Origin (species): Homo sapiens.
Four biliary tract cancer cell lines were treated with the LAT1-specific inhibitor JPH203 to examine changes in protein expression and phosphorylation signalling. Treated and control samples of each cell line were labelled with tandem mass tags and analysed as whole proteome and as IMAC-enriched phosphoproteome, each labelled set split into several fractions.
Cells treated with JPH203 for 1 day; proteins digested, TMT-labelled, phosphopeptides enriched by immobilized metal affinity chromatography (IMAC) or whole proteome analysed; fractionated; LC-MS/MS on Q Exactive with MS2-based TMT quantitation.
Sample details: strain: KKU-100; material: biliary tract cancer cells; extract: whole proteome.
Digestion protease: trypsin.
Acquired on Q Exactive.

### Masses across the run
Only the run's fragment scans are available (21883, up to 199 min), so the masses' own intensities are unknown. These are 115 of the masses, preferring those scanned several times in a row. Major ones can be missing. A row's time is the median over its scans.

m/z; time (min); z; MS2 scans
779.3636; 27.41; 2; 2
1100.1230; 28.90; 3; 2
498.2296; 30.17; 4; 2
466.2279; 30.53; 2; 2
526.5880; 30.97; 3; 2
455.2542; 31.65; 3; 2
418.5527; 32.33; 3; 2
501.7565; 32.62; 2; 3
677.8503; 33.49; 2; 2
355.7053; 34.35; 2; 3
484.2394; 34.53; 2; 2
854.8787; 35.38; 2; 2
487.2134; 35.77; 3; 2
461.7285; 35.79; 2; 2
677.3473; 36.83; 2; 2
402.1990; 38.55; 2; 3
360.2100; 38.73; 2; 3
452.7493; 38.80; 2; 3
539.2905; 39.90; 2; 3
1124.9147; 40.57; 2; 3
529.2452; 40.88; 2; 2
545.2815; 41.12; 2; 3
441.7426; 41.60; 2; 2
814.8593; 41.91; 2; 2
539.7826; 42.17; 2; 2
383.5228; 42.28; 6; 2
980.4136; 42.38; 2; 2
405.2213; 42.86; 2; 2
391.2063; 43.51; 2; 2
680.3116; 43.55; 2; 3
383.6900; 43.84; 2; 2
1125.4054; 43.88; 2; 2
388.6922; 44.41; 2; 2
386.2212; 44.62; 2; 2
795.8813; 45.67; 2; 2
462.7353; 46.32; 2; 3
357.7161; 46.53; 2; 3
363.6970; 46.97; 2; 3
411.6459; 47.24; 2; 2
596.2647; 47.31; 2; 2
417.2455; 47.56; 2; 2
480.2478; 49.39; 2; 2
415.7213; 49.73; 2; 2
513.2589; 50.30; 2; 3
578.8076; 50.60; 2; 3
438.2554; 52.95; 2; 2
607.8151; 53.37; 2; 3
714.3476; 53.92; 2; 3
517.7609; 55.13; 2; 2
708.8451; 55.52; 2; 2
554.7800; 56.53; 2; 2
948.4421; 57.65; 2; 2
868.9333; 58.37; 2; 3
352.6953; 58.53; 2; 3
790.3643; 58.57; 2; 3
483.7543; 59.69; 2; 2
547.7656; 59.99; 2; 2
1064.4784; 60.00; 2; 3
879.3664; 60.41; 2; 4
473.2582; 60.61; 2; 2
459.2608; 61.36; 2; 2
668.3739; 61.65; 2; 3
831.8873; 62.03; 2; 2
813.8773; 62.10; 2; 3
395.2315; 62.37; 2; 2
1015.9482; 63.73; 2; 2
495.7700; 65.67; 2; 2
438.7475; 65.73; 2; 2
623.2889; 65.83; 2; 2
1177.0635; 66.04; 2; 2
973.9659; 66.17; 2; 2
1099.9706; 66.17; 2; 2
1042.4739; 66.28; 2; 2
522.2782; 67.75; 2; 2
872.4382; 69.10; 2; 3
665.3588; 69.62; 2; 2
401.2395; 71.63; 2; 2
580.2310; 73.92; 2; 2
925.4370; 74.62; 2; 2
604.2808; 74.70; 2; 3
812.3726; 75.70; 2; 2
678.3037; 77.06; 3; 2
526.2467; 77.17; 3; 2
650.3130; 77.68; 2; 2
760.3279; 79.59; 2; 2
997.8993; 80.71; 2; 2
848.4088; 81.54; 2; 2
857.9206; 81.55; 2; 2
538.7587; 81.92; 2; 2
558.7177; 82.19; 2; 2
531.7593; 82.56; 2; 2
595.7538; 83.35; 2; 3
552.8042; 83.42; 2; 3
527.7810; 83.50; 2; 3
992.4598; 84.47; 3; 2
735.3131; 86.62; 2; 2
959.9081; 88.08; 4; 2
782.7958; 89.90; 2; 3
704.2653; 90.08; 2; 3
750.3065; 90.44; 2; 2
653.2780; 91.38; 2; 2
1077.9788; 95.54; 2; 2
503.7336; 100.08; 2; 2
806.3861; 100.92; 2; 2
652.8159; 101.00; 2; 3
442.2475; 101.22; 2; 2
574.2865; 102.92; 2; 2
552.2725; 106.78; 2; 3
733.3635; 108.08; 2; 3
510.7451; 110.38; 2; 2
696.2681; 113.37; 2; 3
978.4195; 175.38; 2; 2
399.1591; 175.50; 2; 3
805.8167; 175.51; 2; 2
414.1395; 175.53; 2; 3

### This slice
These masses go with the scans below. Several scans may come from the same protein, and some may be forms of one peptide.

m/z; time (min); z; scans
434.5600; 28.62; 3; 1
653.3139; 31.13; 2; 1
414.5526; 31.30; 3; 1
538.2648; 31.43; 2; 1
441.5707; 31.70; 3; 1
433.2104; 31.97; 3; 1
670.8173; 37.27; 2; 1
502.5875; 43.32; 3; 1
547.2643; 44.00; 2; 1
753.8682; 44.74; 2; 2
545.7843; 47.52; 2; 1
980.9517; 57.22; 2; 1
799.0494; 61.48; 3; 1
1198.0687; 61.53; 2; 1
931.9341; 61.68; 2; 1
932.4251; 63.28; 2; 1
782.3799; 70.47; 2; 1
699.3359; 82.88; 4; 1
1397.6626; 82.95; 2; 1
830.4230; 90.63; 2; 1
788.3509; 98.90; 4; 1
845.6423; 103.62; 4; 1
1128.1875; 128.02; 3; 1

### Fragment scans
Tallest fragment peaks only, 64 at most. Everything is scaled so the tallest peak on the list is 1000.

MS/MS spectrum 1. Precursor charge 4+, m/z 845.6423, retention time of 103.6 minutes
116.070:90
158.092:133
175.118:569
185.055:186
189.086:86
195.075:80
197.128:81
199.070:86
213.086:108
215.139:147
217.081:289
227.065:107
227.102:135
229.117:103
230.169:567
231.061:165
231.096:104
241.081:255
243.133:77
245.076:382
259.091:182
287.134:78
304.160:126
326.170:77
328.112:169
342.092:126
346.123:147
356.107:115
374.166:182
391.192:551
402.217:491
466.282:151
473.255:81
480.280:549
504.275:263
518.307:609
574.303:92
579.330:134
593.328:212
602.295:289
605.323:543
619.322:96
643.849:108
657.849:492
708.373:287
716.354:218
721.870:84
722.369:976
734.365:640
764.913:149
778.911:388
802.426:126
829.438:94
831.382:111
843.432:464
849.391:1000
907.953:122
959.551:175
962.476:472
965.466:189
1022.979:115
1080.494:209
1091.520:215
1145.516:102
Sequence: (+229.16)-GDAEK(+229.16)PEEELEEDDDEELDETLSER, 0.99
Interpreted peaks:
- 158.092: y1-17
- 175.118: y1
- 189.086: internal SE-28
- 197.128: internal TL-18
- 199.070: internal SE-18
- 213.086: internal ET-18
- 215.139: internal TL
- 217.081: internal SE
- 227.065: internal ED-18
- 227.102: internal PE
- 229.117: internal LD
- 230.169: whole tag
- 231.061: internal DD
- 231.096: internal ET
- 241.081: internal EE-18
- 243.133: internal EL
- 245.076: internal ED
- 259.091: internal EE
- 287.134: y2-17
- 304.160: y2
- 328.112: internal DET-18
- 346.123: internal DET
- 374.166: y3-17
- 391.192: y3
- 402.217: b2
- 473.255: b3
- 480.280: b5^2+
- 504.275: y4
- 574.303: a4
- 593.328: b7^2+
- 602.295: b4
- 605.323: y5
- 657.849: b8^2+
- 716.354: y6-18
- 722.369: b9^2+
- 734.365: y6
- 778.911: b10^2+
- 831.382: y7-18
- 843.432: b11^2+
- 849.391: y7
- 907.953: b12^2+
- 959.551: b5
- 962.476: y8
- 965.466: b13^2+
- 1022.979: b14^2+
- 1080.494: b15^2+
- 1091.520: y9

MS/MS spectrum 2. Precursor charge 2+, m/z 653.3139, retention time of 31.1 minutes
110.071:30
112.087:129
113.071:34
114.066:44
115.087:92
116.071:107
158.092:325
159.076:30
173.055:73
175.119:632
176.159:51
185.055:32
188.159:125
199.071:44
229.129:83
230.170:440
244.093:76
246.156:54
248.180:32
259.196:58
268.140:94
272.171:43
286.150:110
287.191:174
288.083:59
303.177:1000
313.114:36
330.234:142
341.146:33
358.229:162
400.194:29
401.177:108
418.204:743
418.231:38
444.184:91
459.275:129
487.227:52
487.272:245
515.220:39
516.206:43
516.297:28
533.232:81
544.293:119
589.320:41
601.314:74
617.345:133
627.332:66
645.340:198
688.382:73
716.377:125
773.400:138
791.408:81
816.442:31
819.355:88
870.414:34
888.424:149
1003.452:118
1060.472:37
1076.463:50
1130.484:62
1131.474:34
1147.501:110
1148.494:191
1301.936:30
Sequence: (+229.16)-GAEGTAGN(+0.98)DGAR, 0.99
Interpreted peaks:
- 112.087: imm. R-17
- 158.092: y1-17
- 159.076: internal GT
- 173.055: internal GN(+0.98)
- 175.119: y1
- 229.129: y2-17
- 230.170: whole tag
- 244.093: internal AGN(+0.98)
- 246.156: y2
- 259.196: a1
- 286.150: y3-17
- 287.191: b1
- 288.083: internal GN(+0.98)D
- 303.177: y3
- 330.234: a2
- 358.229: b2
- 400.194: y4-18
- 401.177: y4-17
- 418.204: y4
- 459.275: a3
- 487.272: b3
- 515.220: y5-18
- 516.206: y5-17
- 516.297: a4
- 533.232: y5
- 544.293: b4
- 617.345: a5
- 627.332: b5-18
- 645.340: b5
- 688.382: a6
- 716.377: b6
- 773.400: b7
- 819.355: y9
- 870.414: b8-18
- 888.424: b8
- 1003.452: b9
- 1060.472: b10

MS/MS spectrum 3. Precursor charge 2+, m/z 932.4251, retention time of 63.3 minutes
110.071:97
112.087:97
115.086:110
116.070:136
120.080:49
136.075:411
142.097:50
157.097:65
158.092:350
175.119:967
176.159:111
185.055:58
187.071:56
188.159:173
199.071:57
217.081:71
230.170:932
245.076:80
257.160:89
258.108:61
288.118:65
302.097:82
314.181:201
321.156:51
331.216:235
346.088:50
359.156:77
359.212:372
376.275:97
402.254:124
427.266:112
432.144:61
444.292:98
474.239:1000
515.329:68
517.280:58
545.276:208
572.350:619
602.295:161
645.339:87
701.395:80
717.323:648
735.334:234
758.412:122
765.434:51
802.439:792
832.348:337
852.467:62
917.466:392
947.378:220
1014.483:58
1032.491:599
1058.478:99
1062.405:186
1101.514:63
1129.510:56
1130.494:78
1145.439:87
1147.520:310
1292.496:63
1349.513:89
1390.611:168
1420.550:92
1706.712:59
Sequence: (+229.16)-EDAGDN(+0.98)DDTEGAIGVR, 0.99
Interpreted peaks:
- 112.087: imm. R-17
- 157.097: internal GV
- 158.092: y1-17
- 175.119: y1
- 187.071: internal DA
- 199.071: internal DT-18
- 217.081: internal DT
- 230.170: whole tag
- 257.160: y2-17
- 258.108: internal EGA
- 288.118: internal TEG
- 314.181: y3-17
- 331.216: a1
- 346.088: internal DN(+0.98)D
- 359.156: internal TEGA
- 359.212: b1
- 427.266: y4-17
- 444.292: y4
- 474.239: b2
- 515.329: y5
- 517.280: a3
- 545.276: b3
- 572.350: y6
- 602.295: b4
- 701.395: y7
- 717.323: b5
- 802.439: y8
- 832.348: b6
- 917.466: y9
- 947.378: b7
- 1014.483: y10-18
- 1032.491: y10
- 1062.405: b8
- 1129.510: y11-18
- 1130.494: y11-17
- 1145.439: b9-18
- 1147.520: y11
- 1292.496: b10
- 1349.513: b11
- 1390.611: y14
- 1420.550: b12

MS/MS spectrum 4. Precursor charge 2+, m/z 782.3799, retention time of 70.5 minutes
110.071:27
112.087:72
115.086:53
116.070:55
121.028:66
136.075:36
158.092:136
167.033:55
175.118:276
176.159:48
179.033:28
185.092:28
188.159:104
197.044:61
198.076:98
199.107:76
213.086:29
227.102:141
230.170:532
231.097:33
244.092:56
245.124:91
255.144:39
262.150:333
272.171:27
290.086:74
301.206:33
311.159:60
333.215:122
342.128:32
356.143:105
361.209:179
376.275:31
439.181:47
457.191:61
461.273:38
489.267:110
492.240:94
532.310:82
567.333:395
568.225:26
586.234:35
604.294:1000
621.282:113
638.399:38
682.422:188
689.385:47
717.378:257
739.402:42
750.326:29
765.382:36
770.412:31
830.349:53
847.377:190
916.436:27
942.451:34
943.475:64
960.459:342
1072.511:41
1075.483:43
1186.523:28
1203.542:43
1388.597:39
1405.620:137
Sequence: (+229.16)-MQDIPEETESR, 0.99
Interpreted peaks:
- 112.087: imm. R-17
- 158.092: y1-17
- 175.118: y1
- 199.107: internal PE-28
- 213.086: internal ET-18
- 227.102: internal PE
- 230.170: whole tag
- 231.097: internal ET
- 244.092: internal QD
- 245.124: y2-17
- 262.150: y2
- 333.215: a1
- 356.143: internal PEE
- 361.209: b1
- 457.191: internal PEET
- 461.273: a2
- 489.267: b2
- 492.240: y4
- 586.234: internal PEETE
- 604.294: b3
- 621.282: y5
- 689.385: a4
- 717.378: b4
- 750.326: y6
- 830.349: y7-17
- 847.377: y7
- 942.451: y8-18
- 943.475: b6
- 960.459: y8
- 1072.511: b7
- 1075.483: y9
- 1186.523: y10-17
- 1203.542: y10

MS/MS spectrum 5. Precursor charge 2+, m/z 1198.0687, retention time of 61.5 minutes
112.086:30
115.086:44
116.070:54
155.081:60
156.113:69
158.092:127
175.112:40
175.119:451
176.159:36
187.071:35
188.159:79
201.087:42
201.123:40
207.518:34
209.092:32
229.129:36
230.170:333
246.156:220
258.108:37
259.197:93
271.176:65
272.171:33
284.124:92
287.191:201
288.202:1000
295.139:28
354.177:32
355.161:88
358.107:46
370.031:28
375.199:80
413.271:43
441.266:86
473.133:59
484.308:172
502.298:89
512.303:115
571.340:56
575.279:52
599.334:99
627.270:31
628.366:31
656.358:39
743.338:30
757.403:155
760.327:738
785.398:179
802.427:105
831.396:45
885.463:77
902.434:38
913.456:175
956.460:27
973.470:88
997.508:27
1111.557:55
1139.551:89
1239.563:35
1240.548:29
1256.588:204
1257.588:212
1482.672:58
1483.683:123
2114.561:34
Sequence: (+229.16)-GPGASGEQPEPGEAAAGGAAEEAR, 0.99
Interpreted peaks:
- 112.086: imm. R-17
- 158.092: y1-17
- 175.119: y1
- 229.129: y2-17
- 230.170: whole tag
- 246.156: y2
- 258.108: internal GEA
- 259.197: a1
- 284.124: internal EPG
- 287.191: b1
- 355.161: internal EQP
- 375.199: y3
- 413.271: a3
- 441.266: b3
- 484.308: a4
- 512.303: b4
- 571.340: a5
- 575.279: y5
- 599.334: b5
- 628.366: a6
- 656.358: b6
- 743.338: y8-17
- 757.403: a7
- 785.398: b7
- 831.396: y9
- 885.463: a8
- 902.434: y10
- 913.456: b8
- 973.470: y11
- 1111.557: a10
- 1139.551: b10
- 1239.563: y14-17
- 1256.588: y14
- 1257.588: y14 isotope
- 1482.672: y16

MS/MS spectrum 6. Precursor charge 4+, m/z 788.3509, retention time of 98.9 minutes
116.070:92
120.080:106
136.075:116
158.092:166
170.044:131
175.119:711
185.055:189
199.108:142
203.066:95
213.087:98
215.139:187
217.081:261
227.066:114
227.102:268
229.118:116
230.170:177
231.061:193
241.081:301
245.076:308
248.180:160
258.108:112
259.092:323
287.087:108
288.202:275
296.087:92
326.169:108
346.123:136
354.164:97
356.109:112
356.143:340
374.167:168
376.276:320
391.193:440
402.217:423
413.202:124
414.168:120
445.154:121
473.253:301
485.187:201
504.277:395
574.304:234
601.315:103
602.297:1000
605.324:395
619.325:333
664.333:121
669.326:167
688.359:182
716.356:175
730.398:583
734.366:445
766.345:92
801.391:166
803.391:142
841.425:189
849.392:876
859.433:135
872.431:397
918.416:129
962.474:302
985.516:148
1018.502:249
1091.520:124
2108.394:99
Relative to scan 1, the neutral mass is about 229.17 Da lighter. The peaks in common include scan 1's y1, y3, y4, y5, y6, y7, y8 and y9. Moved by the same mass, divided by the ion's charge: that scan's b5 to 730.398, b10^2+ to 664.333.
Sequence: GDAEK(+229.16)PEEELEEDDDEELDETLSER, 0.85 / other, 0.15
Interpreted peaks:
- 158.092: y1-17
- 175.119: y1
- 230.170: whole tag
- 346.123: internal DET
- 356.143: internal PEE
- 374.167: y3-17
- 391.193: y3
- 485.187: internal PEEE
- 504.277: y4
- 605.324: y5
- 664.333: b10^2+
- 716.356: y6-18
- 730.398: b5
- 734.366: y6
- 849.392: y7
- 962.474: y8
- 1091.520: y9

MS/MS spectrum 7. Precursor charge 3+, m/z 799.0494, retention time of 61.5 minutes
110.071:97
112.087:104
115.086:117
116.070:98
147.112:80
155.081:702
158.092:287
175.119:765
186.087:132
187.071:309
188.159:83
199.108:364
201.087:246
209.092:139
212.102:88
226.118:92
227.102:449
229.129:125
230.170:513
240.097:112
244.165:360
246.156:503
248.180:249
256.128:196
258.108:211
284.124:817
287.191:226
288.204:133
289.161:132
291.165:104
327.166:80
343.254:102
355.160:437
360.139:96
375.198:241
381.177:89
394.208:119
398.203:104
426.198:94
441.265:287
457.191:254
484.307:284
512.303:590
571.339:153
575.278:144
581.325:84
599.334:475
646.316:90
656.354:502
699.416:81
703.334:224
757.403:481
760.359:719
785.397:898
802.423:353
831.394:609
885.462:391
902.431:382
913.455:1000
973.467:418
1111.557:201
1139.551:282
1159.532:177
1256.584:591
Same neutral mass as scan 5, at another charge and at about the same time. Shared peaks include that scan's y1, y2, y3, y5, y9, y10, y11 and y14.
Sequence: (+229.16)-GPGASGEQPEPGEAAAGGAAEEAR, 0.99
Interpreted peaks:
- 112.087: imm. R-17
- 155.081: internal PG
- 158.092: y1-17
- 175.119: y1
- 186.087: internal AGG
- 187.071: internal GE
- 199.108: internal PE-28
- 201.087: internal EA
- 209.092: internal PE-18
- 226.118: internal QP
- 227.102: internal PE
- 229.129: y2-17
- 230.170: whole tag
- 240.097: internal EQ-18
- 246.156: y2
- 258.108: internal EQ
- 284.124: internal EPG
- 287.191: b1
- 355.160: internal EQP
- 375.198: y3
- 381.177: internal PEPG
- 426.198: internal PGEAA
- 441.265: b3
- 484.307: a4
- 512.303: b4
- 571.339: a5
- 575.278: y5
- 581.325: b5-18
- 599.334: b5
- 646.316: y6
- 656.354: b6
- 703.334: y7
- 757.403: a7
- 760.359: y8
- 785.397: b7
- 831.394: y9
- 885.462: a8
- 902.431: y10
- 913.455: b8
- 973.467: y11
- 1111.557: a10
- 1139.551: b10
- 1159.532: y13
- 1256.584: y14

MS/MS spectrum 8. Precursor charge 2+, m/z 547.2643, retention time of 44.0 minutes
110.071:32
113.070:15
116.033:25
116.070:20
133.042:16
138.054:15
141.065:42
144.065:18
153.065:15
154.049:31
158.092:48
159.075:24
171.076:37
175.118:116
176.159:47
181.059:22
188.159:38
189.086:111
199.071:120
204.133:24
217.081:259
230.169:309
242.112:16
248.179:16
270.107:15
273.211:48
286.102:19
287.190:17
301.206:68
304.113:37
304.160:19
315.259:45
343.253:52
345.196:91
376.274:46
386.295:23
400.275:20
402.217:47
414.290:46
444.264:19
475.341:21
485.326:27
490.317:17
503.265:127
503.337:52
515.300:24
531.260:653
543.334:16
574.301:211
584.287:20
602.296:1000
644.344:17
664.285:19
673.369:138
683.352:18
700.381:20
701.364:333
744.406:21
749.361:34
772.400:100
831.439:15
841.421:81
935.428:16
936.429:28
Sequence: (+229.16)-DGEAVASES, 0.95
Interpreted peaks:
- 141.065: internal AS-18
- 159.075: internal AS
- 217.081: y2-18
- 230.169: whole tag
- 304.113: y3-18
- 345.196: b1
- 402.217: b2
- 503.265: a3
- 531.260: b3
- 574.301: a4
- 584.287: b4-18
- 602.296: b4
- 673.369: a5
- 683.352: b5-18
- 701.364: b5
- 744.406: a6
- 772.400: b6
- 841.421: b7-18

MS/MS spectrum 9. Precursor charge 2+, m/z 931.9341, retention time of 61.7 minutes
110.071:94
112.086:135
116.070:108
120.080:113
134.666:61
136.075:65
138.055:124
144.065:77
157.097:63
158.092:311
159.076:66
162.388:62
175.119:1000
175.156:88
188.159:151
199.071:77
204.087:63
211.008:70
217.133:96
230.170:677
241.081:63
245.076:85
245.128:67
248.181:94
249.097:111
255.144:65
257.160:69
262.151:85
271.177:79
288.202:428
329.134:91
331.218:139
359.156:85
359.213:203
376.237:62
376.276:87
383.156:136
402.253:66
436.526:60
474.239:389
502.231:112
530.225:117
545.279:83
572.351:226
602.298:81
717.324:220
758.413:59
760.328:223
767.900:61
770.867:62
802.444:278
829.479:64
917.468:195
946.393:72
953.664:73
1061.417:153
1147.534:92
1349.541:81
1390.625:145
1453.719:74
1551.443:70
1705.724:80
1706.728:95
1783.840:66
Relative to scan 3, this peptide measures about 0.98 Da lighter. The peaks in common include that scan's b2, b3, b4, b5, y1, y6, y8 and y9. Moved by the same mass: that scan's b7 to 946.393, b8 to 1061.417.
Sequence: (+229.16)-EDAGDNDDTEGAIGVR, 0.99
Interpreted peaks:
- 112.086: imm. R-17
- 158.092: y1-17
- 175.119: y1
- 230.170: whole tag
- 257.160: y2-17
- 331.218: a1
- 359.156: internal TEGA
- 359.213: b1
- 474.239: b2
- 545.279: b3
- 572.351: y6
- 602.298: b4
- 717.324: b5
- 802.444: y8
- 917.468: y9
- 946.393: b7
- 1061.417: b8

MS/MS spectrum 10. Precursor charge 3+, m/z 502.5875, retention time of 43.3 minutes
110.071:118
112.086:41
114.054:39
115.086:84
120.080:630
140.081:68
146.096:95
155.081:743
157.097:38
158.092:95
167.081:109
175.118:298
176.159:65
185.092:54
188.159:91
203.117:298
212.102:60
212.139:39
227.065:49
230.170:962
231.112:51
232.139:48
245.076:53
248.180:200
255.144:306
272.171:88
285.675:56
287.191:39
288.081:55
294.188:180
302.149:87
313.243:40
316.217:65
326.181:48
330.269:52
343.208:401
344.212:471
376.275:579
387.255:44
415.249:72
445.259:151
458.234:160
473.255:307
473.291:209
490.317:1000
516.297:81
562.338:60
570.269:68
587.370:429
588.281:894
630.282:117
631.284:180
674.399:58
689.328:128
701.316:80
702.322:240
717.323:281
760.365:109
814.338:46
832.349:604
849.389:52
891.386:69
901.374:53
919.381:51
Sequence: (+229.16)-NEDEDSPNK(+229.16), 0.99
Interpreted peaks:
- 157.097: internal SP-28
- 167.081: internal SP-18
- 185.092: internal SP
- 212.102: internal PN
- 227.065: internal ED-18
- 230.170: whole tag
- 245.076: internal ED
- 285.675: y3-17^2+
- 294.188: y3^2+
- 316.217: a1
- 344.212: b1
- 376.275: y1
- 445.259: a2
- 473.255: b2
- 473.291: y2-17
- 490.317: y2
- 570.269: b3-18
- 587.370: y3
- 588.281: b3
- 674.399: y4
- 689.328: a4
- 717.323: b4
- 814.338: b5-18
- 832.349: b5
- 891.386: a6
- 901.374: b6-18
- 919.381: b6

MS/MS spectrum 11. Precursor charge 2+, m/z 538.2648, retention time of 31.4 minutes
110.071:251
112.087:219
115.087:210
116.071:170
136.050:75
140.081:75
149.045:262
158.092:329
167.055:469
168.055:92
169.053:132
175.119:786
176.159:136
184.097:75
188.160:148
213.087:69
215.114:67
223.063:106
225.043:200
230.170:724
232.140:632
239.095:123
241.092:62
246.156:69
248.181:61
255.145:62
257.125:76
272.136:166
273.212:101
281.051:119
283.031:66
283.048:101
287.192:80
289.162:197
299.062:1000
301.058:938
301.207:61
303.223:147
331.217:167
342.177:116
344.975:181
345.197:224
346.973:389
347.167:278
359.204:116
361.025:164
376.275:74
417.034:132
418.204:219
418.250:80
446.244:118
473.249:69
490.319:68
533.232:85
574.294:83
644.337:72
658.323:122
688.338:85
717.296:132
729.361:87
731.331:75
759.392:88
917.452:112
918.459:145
Sequence: (+229.16)-DTPN(+0.98)ENR, 0.99
Interpreted peaks:
- 112.087: imm. R-17
- 158.092: y1-17
- 175.119: y1
- 230.170: whole tag
- 272.136: y2-17
- 289.162: y2
- 345.197: b1
- 418.204: y3
- 418.250: a2
- 446.244: b2
- 533.232: y4
- 658.323: b4
- 731.331: y6

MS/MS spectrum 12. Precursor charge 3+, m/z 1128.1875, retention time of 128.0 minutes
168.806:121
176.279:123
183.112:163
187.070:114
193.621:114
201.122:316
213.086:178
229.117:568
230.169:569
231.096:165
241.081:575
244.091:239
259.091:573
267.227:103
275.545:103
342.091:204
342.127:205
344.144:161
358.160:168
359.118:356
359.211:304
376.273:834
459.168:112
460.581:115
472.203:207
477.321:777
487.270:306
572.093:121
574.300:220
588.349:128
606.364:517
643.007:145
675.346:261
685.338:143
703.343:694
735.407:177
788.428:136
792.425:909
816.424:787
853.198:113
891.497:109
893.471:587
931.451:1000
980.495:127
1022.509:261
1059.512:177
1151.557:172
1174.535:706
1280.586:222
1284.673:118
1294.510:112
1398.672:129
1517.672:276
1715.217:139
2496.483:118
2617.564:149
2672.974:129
Sequence: (+229.16)-EQSELDQDLDDVEEVEEEETGEETK(+229.16), 0.99
Interpreted peaks:
- 187.070: internal GE
- 201.122: internal LD-28
- 213.086: internal ET-18
- 229.117: internal LD
- 230.169: whole tag
- 231.096: internal ET
- 241.081: internal EE-18
- 244.091: internal DQ
- 259.091: internal EE
- 344.144: internal DLD
- 358.160: internal ELD
- 359.118: internal DQD
- 359.211: b1
- 376.273: y1
- 459.168: internal DLDD
- 472.203: internal LDQD
- 477.321: y2
- 487.270: b2
- 574.300: b3
- 588.349: y3-18
- 606.364: y3
- 675.346: a4
- 685.338: b4-18
- 703.343: b4
- 735.407: y4
- 788.428: a5
- 792.425: y5
- 816.424: b5
- 893.471: y6
- 931.451: b6
- 1022.509: y7
- 1059.512: b7
- 1151.557: y8
- 1174.535: b8
- 1280.586: y9
- 1517.672: b11

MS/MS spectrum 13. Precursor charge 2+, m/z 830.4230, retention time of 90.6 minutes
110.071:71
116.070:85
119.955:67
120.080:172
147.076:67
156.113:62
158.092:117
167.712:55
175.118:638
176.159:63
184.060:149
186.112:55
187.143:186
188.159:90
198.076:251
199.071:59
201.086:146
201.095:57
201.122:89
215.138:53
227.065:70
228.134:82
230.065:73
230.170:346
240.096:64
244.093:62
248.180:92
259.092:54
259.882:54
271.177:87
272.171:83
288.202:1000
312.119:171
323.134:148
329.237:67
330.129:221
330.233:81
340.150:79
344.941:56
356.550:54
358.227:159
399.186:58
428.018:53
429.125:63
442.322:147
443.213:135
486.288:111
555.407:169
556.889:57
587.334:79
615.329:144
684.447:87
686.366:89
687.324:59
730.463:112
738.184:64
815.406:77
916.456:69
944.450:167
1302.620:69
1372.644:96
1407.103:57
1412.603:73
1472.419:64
Sequence: (+229.16)-QQEAEELEADIR, 0.99
Interpreted peaks:
- 158.092: y1-17
- 175.118: y1
- 230.170: whole tag
- 271.177: y2-17
- 288.202: y2
- 312.119: internal EAE-18
- 330.129: internal EAE
- 330.233: a1
- 358.227: b1
- 443.213: internal AEEL
- 486.288: b2
- 587.334: a3
- 615.329: b3
- 686.366: b4
- 815.406: b5
- 916.456: a6
- 944.450: b6
- 1302.620: y11
- 1372.644: b10

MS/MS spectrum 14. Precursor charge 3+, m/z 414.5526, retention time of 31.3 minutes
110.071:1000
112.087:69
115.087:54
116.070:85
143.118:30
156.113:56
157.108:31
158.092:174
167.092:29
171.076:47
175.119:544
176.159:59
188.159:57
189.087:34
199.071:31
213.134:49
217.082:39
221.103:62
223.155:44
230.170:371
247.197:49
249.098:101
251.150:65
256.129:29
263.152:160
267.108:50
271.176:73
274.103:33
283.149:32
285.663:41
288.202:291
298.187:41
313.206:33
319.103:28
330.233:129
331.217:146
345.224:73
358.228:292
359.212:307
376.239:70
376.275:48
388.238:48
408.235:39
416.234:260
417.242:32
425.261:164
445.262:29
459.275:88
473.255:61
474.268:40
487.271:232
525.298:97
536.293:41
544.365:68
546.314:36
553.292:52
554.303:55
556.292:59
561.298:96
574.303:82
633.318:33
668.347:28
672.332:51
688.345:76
Sequence: (+229.16)-EGHQSEGLR, 0.99
Interpreted peaks:
- 110.071: imm. H
- 112.087: imm. R-17
- 157.108: y1-18
- 158.092: y1-17
- 175.119: y1
- 189.087: internal SE-28
- 199.071: internal SE-18
- 217.082: internal SE
- 230.170: whole tag
- 271.176: y2-17
- 274.103: internal SEG
- 288.202: y2
- 331.217: a1
- 345.224: y3
- 359.212: b1
- 388.238: a2
- 416.234: b2
- 474.268: y4
- 525.298: a3
- 553.292: b3
- 561.298: y5
- 672.332: y6-17

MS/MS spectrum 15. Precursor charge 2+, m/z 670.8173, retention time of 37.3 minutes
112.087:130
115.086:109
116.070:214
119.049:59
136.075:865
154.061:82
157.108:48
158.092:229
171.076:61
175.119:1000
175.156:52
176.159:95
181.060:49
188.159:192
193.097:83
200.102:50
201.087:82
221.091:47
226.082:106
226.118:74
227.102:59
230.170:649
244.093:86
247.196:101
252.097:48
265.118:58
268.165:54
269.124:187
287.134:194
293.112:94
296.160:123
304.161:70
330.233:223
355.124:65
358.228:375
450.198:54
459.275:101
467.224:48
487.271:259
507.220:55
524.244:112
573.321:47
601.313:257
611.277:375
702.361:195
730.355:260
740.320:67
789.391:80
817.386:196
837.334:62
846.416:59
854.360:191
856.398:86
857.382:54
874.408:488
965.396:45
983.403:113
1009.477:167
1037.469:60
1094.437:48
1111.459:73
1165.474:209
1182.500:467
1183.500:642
Sequence: (+229.16)-QENESGYER, 0.99
Interpreted peaks:
- 112.087: imm. R-17
- 136.075: imm. Y
- 157.108: y1-18
- 158.092: y1-17
- 175.119: y1
- 193.097: internal GY-28
- 221.091: internal GY
- 226.082: internal EN-18
- 230.170: whole tag
- 244.093: internal EN
- 265.118: internal YE-28
- 287.134: y2-17
- 293.112: internal YE
- 304.161: y2
- 330.233: a1
- 358.228: b1
- 450.198: y3-17
- 459.275: a2
- 467.224: y3
- 487.271: b2
- 507.220: y4-17
- 524.244: y4
- 573.321: a3
- 601.313: b3
- 611.277: y5
- 702.361: a4
- 730.355: b4
- 740.320: y6
- 789.391: a5
- 817.386: b5
- 837.334: y7-17
- 846.416: a6
- 854.360: y7
- 856.398: b6-18
- 857.382: b6-17
- 874.408: b6
- 965.396: y8-18
- 983.403: y8
- 1009.477: a7
- 1037.469: b7

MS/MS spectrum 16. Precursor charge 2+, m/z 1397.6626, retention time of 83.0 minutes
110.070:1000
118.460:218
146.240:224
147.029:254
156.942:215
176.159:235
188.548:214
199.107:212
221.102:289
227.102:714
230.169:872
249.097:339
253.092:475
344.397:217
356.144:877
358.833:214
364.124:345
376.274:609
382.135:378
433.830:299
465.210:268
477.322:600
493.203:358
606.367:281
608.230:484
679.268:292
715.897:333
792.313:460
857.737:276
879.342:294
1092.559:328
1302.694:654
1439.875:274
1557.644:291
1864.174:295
Sequence: (+42.01)-AAPEEHDSPTEASQPIVEEEETK(+229.16), 0.90
Interpreted peaks:
- 110.070: imm. H
- 230.169: whole tag
- 356.144: internal PEE
- 364.124: internal EHD-18
- 376.274: y1
- 382.135: internal EHD
- 477.322: y2
- 493.203: internal PEEH
- 606.367: y3
- 608.230: internal PEEHD
- 792.313: b7
- 879.342: b8
- 1092.559: y7
- 1302.694: y9

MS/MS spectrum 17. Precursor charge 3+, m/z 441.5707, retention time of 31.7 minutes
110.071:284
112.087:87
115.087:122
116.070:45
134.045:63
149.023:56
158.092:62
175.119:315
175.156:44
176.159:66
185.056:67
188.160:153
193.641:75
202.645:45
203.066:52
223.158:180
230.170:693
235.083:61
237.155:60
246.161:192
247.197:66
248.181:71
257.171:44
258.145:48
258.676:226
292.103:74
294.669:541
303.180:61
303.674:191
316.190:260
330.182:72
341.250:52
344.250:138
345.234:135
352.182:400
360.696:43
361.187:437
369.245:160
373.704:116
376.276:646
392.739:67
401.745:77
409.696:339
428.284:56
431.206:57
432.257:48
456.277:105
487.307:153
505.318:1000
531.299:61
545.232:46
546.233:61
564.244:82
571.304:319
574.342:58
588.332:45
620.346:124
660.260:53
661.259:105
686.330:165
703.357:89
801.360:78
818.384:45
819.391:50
Sequence: (+229.16)-RSDDN(+0.98)EK(+229.16), 0.99
Interpreted peaks:
- 112.087: imm. R-17
- 185.056: internal SD-18
- 193.641: b1^2+
- 203.066: internal SD
- 230.170: whole tag
- 237.155: b2^2+
- 294.669: b3^2+
- 352.182: b4^2+
- 376.276: y1
- 409.696: b5^2+
- 456.277: b2-17
- 487.307: y2-18
- 505.318: y2
- 571.304: b3-17
- 588.332: b3
- 620.346: y3
- 686.330: b4-17
- 703.357: b4
- 801.360: b5-17
- 818.384: b5

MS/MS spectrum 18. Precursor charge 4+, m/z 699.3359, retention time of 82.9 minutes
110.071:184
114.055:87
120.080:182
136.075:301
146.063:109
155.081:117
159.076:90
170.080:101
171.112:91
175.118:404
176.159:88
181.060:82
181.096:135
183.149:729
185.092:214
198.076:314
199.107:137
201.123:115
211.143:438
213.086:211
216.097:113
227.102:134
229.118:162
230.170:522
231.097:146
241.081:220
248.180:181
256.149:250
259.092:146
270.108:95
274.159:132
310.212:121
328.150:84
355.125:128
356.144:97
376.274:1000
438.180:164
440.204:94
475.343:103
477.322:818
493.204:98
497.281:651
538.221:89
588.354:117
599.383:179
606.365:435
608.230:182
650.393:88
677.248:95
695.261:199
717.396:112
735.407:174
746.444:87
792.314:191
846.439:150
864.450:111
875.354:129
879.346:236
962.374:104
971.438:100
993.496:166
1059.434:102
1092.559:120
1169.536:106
The same neutral mass as scan 16, in a different charge state and at about the same time. Shared peaks include that scan's b7, b8, y1, y2, y3 and y7.
Sequence: (+42.01)-AAPEEHDSPTEASQPIVEEEETK(+229.16), 0.99
Interpreted peaks:
- 110.071: imm. H
- 114.055: b1
- 185.092: b2
- 230.170: whole tag
- 310.212: internal PIV
- 328.150: internal PTE
- 356.144: internal PEE
- 376.274: y1
- 477.322: y2
- 493.204: internal PEEH
- 588.354: y3-18
- 606.365: y3
- 608.230: internal PEEHD
- 695.261: internal PEEHDS
- 717.396: y4-18
- 735.407: y4
- 792.314: b7
- 846.439: y5-18
- 864.450: y5
- 879.346: b8
- 993.496: y6
- 1059.434: b10-18
- 1092.559: y7

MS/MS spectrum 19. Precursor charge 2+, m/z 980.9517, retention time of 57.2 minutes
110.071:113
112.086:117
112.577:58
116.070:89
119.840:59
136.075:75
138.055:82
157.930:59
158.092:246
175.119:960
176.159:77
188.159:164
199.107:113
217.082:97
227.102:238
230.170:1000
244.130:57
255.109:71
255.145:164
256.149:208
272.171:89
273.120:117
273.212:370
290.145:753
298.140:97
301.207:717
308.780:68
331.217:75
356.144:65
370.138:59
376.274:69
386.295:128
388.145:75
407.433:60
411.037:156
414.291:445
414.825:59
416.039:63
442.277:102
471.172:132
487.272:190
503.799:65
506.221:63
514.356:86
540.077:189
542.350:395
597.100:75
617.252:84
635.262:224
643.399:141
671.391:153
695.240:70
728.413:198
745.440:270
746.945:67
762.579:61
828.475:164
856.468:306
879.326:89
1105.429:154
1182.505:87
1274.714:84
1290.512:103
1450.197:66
Sequence: (+229.16)-ALQEGQPEEDETDDR, 0.99
Interpreted peaks:
- 112.086: imm. R-17
- 158.092: y1-17
- 175.119: y1
- 199.107: internal PE-28
- 217.082: internal TD
- 227.102: internal PE
- 230.170: whole tag
- 273.120: y2-17
- 273.212: a1
- 290.145: y2
- 301.207: b1
- 356.144: internal PEE
- 386.295: a2
- 388.145: y3-17
- 414.291: b2
- 471.172: internal PEED
- 506.221: y4
- 514.356: a3
- 542.350: b3
- 617.252: y10^2+
- 635.262: y5
- 643.399: a4
- 671.391: b4
- 728.413: b5
- 828.475: a6
- 856.468: b6
- 879.326: y7
- 1105.429: y9
- 1290.512: y11

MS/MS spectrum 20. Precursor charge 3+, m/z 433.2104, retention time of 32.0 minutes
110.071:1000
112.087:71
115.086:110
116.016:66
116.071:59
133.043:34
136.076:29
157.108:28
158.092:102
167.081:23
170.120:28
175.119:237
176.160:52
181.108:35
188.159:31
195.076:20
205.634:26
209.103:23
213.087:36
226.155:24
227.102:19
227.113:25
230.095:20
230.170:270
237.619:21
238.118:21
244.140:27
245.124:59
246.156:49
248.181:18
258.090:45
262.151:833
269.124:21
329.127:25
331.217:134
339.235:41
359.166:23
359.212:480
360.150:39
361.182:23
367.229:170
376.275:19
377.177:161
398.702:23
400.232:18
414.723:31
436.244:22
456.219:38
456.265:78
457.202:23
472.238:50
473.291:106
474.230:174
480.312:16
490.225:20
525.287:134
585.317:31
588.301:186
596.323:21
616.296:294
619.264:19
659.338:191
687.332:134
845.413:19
Sequence: (+229.16)-EPC(+57.02)AHPN(+0.98)SR, 0.99
Interpreted peaks:
- 110.071: imm. H
- 112.087: imm. R-17
- 133.043: imm. C(cam)
- 157.108: y1-18
- 158.092: y1-17
- 175.119: y1
- 181.108: internal AH-28
- 209.103: internal AH
- 213.087: internal PN(+0.98)
- 230.095: internal PC(+57.02)-28
- 230.170: whole tag
- 237.619: y4^2+
- 244.140: y2-18
- 245.124: y2-17
- 258.090: internal PC(+57.02)
- 262.151: y2
- 329.127: internal PC(+57.02)A
- 331.217: a1
- 359.166: y3-18
- 359.212: b1
- 360.150: y3-17
- 377.177: y3
- 456.219: y4-18
- 456.265: b2
- 457.202: y4-17
- 474.230: y4
- 588.301: a3
- 616.296: b3
- 659.338: a4
- 687.332: b4

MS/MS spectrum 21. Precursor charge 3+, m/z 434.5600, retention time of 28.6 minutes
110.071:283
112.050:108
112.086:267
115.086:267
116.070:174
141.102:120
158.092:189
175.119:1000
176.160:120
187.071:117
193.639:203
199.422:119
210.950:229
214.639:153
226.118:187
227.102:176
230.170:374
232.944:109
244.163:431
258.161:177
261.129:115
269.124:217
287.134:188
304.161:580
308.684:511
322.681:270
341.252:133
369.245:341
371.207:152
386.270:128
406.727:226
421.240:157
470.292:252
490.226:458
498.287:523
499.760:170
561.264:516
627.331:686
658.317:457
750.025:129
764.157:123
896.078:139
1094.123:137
Sequence: (+229.16)-REEPAGEER, 0.99
Interpreted peaks:
- 112.086: imm. R-17
- 158.092: y1-17
- 175.119: y1
- 187.071: internal GE
- 193.639: b1^2+
- 226.118: internal PAG
- 227.102: internal EP
- 230.170: whole tag
- 258.161: b2^2+
- 287.134: y2-17
- 304.161: y2
- 322.681: b3^2+
- 371.207: b4^2+
- 386.270: b1
- 406.727: b5^2+
- 490.226: y4
- 498.287: b2-17
- 499.760: b7^2+
- 561.264: y5
- 627.331: b3-17
- 658.317: y6

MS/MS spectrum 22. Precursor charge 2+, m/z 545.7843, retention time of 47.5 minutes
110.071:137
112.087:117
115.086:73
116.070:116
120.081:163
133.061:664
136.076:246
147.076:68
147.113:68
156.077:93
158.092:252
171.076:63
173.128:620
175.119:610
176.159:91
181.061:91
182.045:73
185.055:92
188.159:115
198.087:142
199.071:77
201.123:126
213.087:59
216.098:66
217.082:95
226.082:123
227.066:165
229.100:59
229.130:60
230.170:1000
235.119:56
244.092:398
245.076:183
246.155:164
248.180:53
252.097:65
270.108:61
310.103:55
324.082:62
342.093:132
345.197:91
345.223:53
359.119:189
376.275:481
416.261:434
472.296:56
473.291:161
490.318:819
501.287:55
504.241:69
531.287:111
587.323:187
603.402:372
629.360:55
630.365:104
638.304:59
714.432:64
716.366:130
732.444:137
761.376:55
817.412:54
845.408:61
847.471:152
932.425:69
Sequence: (+229.16)-LEDEEAR, 0.90
Interpreted peaks:
- 112.087: imm. R-17
- 158.092: y1-17
- 175.119: y1
- 229.130: y2-17
- 230.170: whole tag
- 246.155: y2
- 472.296: b2
- 504.241: y4
- 587.323: b3
- 716.366: b4
- 817.412: a5
- 845.408: b5

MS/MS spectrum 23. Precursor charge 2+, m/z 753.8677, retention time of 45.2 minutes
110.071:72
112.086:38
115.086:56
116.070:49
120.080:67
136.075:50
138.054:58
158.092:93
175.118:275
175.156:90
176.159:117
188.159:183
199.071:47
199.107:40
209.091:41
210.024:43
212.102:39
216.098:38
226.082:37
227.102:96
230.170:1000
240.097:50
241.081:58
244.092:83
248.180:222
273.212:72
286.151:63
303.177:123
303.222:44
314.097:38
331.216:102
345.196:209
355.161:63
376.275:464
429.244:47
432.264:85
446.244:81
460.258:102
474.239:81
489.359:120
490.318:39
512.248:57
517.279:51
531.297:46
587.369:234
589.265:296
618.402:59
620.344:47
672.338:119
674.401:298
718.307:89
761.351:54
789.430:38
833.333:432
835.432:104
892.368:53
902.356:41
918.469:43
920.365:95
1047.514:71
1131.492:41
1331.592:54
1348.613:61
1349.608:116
Compared with scan 10, this peptide measures about 0.98 Da heavier. The peaks in common include that scan's y1, y2, y3 and y4. Moved by the same mass: that scan's b1 to 345.196, b2 to 474.239, b3 to 589.265, b4 to 718.307, b5 to 833.333.
Sequence: (+229.16)-N(+0.98)EDEDSPNK(+229.16), 0.99
Interpreted peaks:
- 230.170: whole tag
- 345.196: b1
- 376.275: y1
- 446.244: a2
- 474.239: b2
- 490.318: y2
- 587.369: y3
- 589.265: b3
- 674.401: y4
- 718.307: b4
- 789.430: y5
- 833.333: b5
- 892.368: a6
- 902.356: b6-18
- 918.469: y6
- 920.365: b6

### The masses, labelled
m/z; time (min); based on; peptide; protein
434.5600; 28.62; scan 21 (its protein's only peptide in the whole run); (+229.16)-REEPAGEER; LRCH4 (rests on one peptide)
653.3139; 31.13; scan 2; (+229.16)-GAEGTAGN(+0.98)DGAR; COL5A2
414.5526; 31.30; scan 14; (+229.16)-EGHQSEGLR; PLCD3
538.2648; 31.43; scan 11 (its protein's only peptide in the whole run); (+229.16)-DTPN(+0.98)ENR; SUZ12 (rests on one peptide)
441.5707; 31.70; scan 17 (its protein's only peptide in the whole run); (+229.16)-RSDDN(+0.98)EK(+229.16); AK2 (rests on one peptide)
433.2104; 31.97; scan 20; (+229.16)-EPC(+57.02)AHPN(+0.98)SR; PCK2 (or a close relative)
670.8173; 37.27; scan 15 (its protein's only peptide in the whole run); (+229.16)-QENESGYER; HNRNPUL1 (rests on one peptide)
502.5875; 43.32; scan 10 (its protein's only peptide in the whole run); (+229.16)-NEDEDSPNK(+229.16); RPL31 (rests on one peptide)
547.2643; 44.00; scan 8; (+229.16)-DGEAVASES; ARHGEF2
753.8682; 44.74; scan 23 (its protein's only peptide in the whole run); (+229.16)-N(+0.98)EDEDSPNK(+229.16); RPL31 (rests on one peptide)
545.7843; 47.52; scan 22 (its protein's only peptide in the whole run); (+229.16)-LEDEEAR; TARBP1 (rests on one peptide)
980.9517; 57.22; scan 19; (+229.16)-ALQEGQPEEDETDDR; LENG1
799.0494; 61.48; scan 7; (+229.16)-GPGASGEQPEPGEAAAGGAAEEAR; ACBD3
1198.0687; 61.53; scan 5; (+229.16)-GPGASGEQPEPGEAAAGGAAEEAR; ACBD3
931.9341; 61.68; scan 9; (+229.16)-EDAGDNDDTEGAIGVR; DDX47
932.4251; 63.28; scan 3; (+229.16)-EDAGDN(+0.98)DDTEGAIGVR; DDX47
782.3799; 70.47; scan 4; (+229.16)-MQDIPEETESR; ARHGEF2
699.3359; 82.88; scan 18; (+42.01)-AAPEEHDSPTEASQPIVEEEETK(+229.16); DDX47
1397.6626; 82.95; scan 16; (+42.01)-AAPEEHDSPTEASQPIVEEEETK(+229.16); DDX47
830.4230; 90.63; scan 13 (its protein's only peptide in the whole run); (+229.16)-QQEAEELEADIR; TRIM5 (rests on one peptide)
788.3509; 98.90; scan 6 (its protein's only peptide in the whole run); GDAEK(+229.16)PEEELEEDDDEELDETLSER; TOMM22 (rests on one peptide)
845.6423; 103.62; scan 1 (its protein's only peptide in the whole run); (+229.16)-GDAEK(+229.16)PEEELEEDDDEELDETLSER; TOMM22 (rests on one peptide)
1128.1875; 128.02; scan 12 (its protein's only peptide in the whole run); (+229.16)-EQSELDQDLDDVEEVEEEETGEETK(+229.16); NAP1L1 (rests on one peptide)

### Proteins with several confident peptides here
- Scans 3, 9, 16 and 18: 2 peptides of Probable ATP-dependent RNA helicase DDX47 (DDX47, Q9H0S4). These scans cover residues 2-24 and 426-441 of its 455 residues.
- Scans 4 and 8: 2 peptides of Rho guanine nucleotide exchange factor 2 (ARHGEF2, Q92974). These scans cover residues 967-986 of its 986 residues.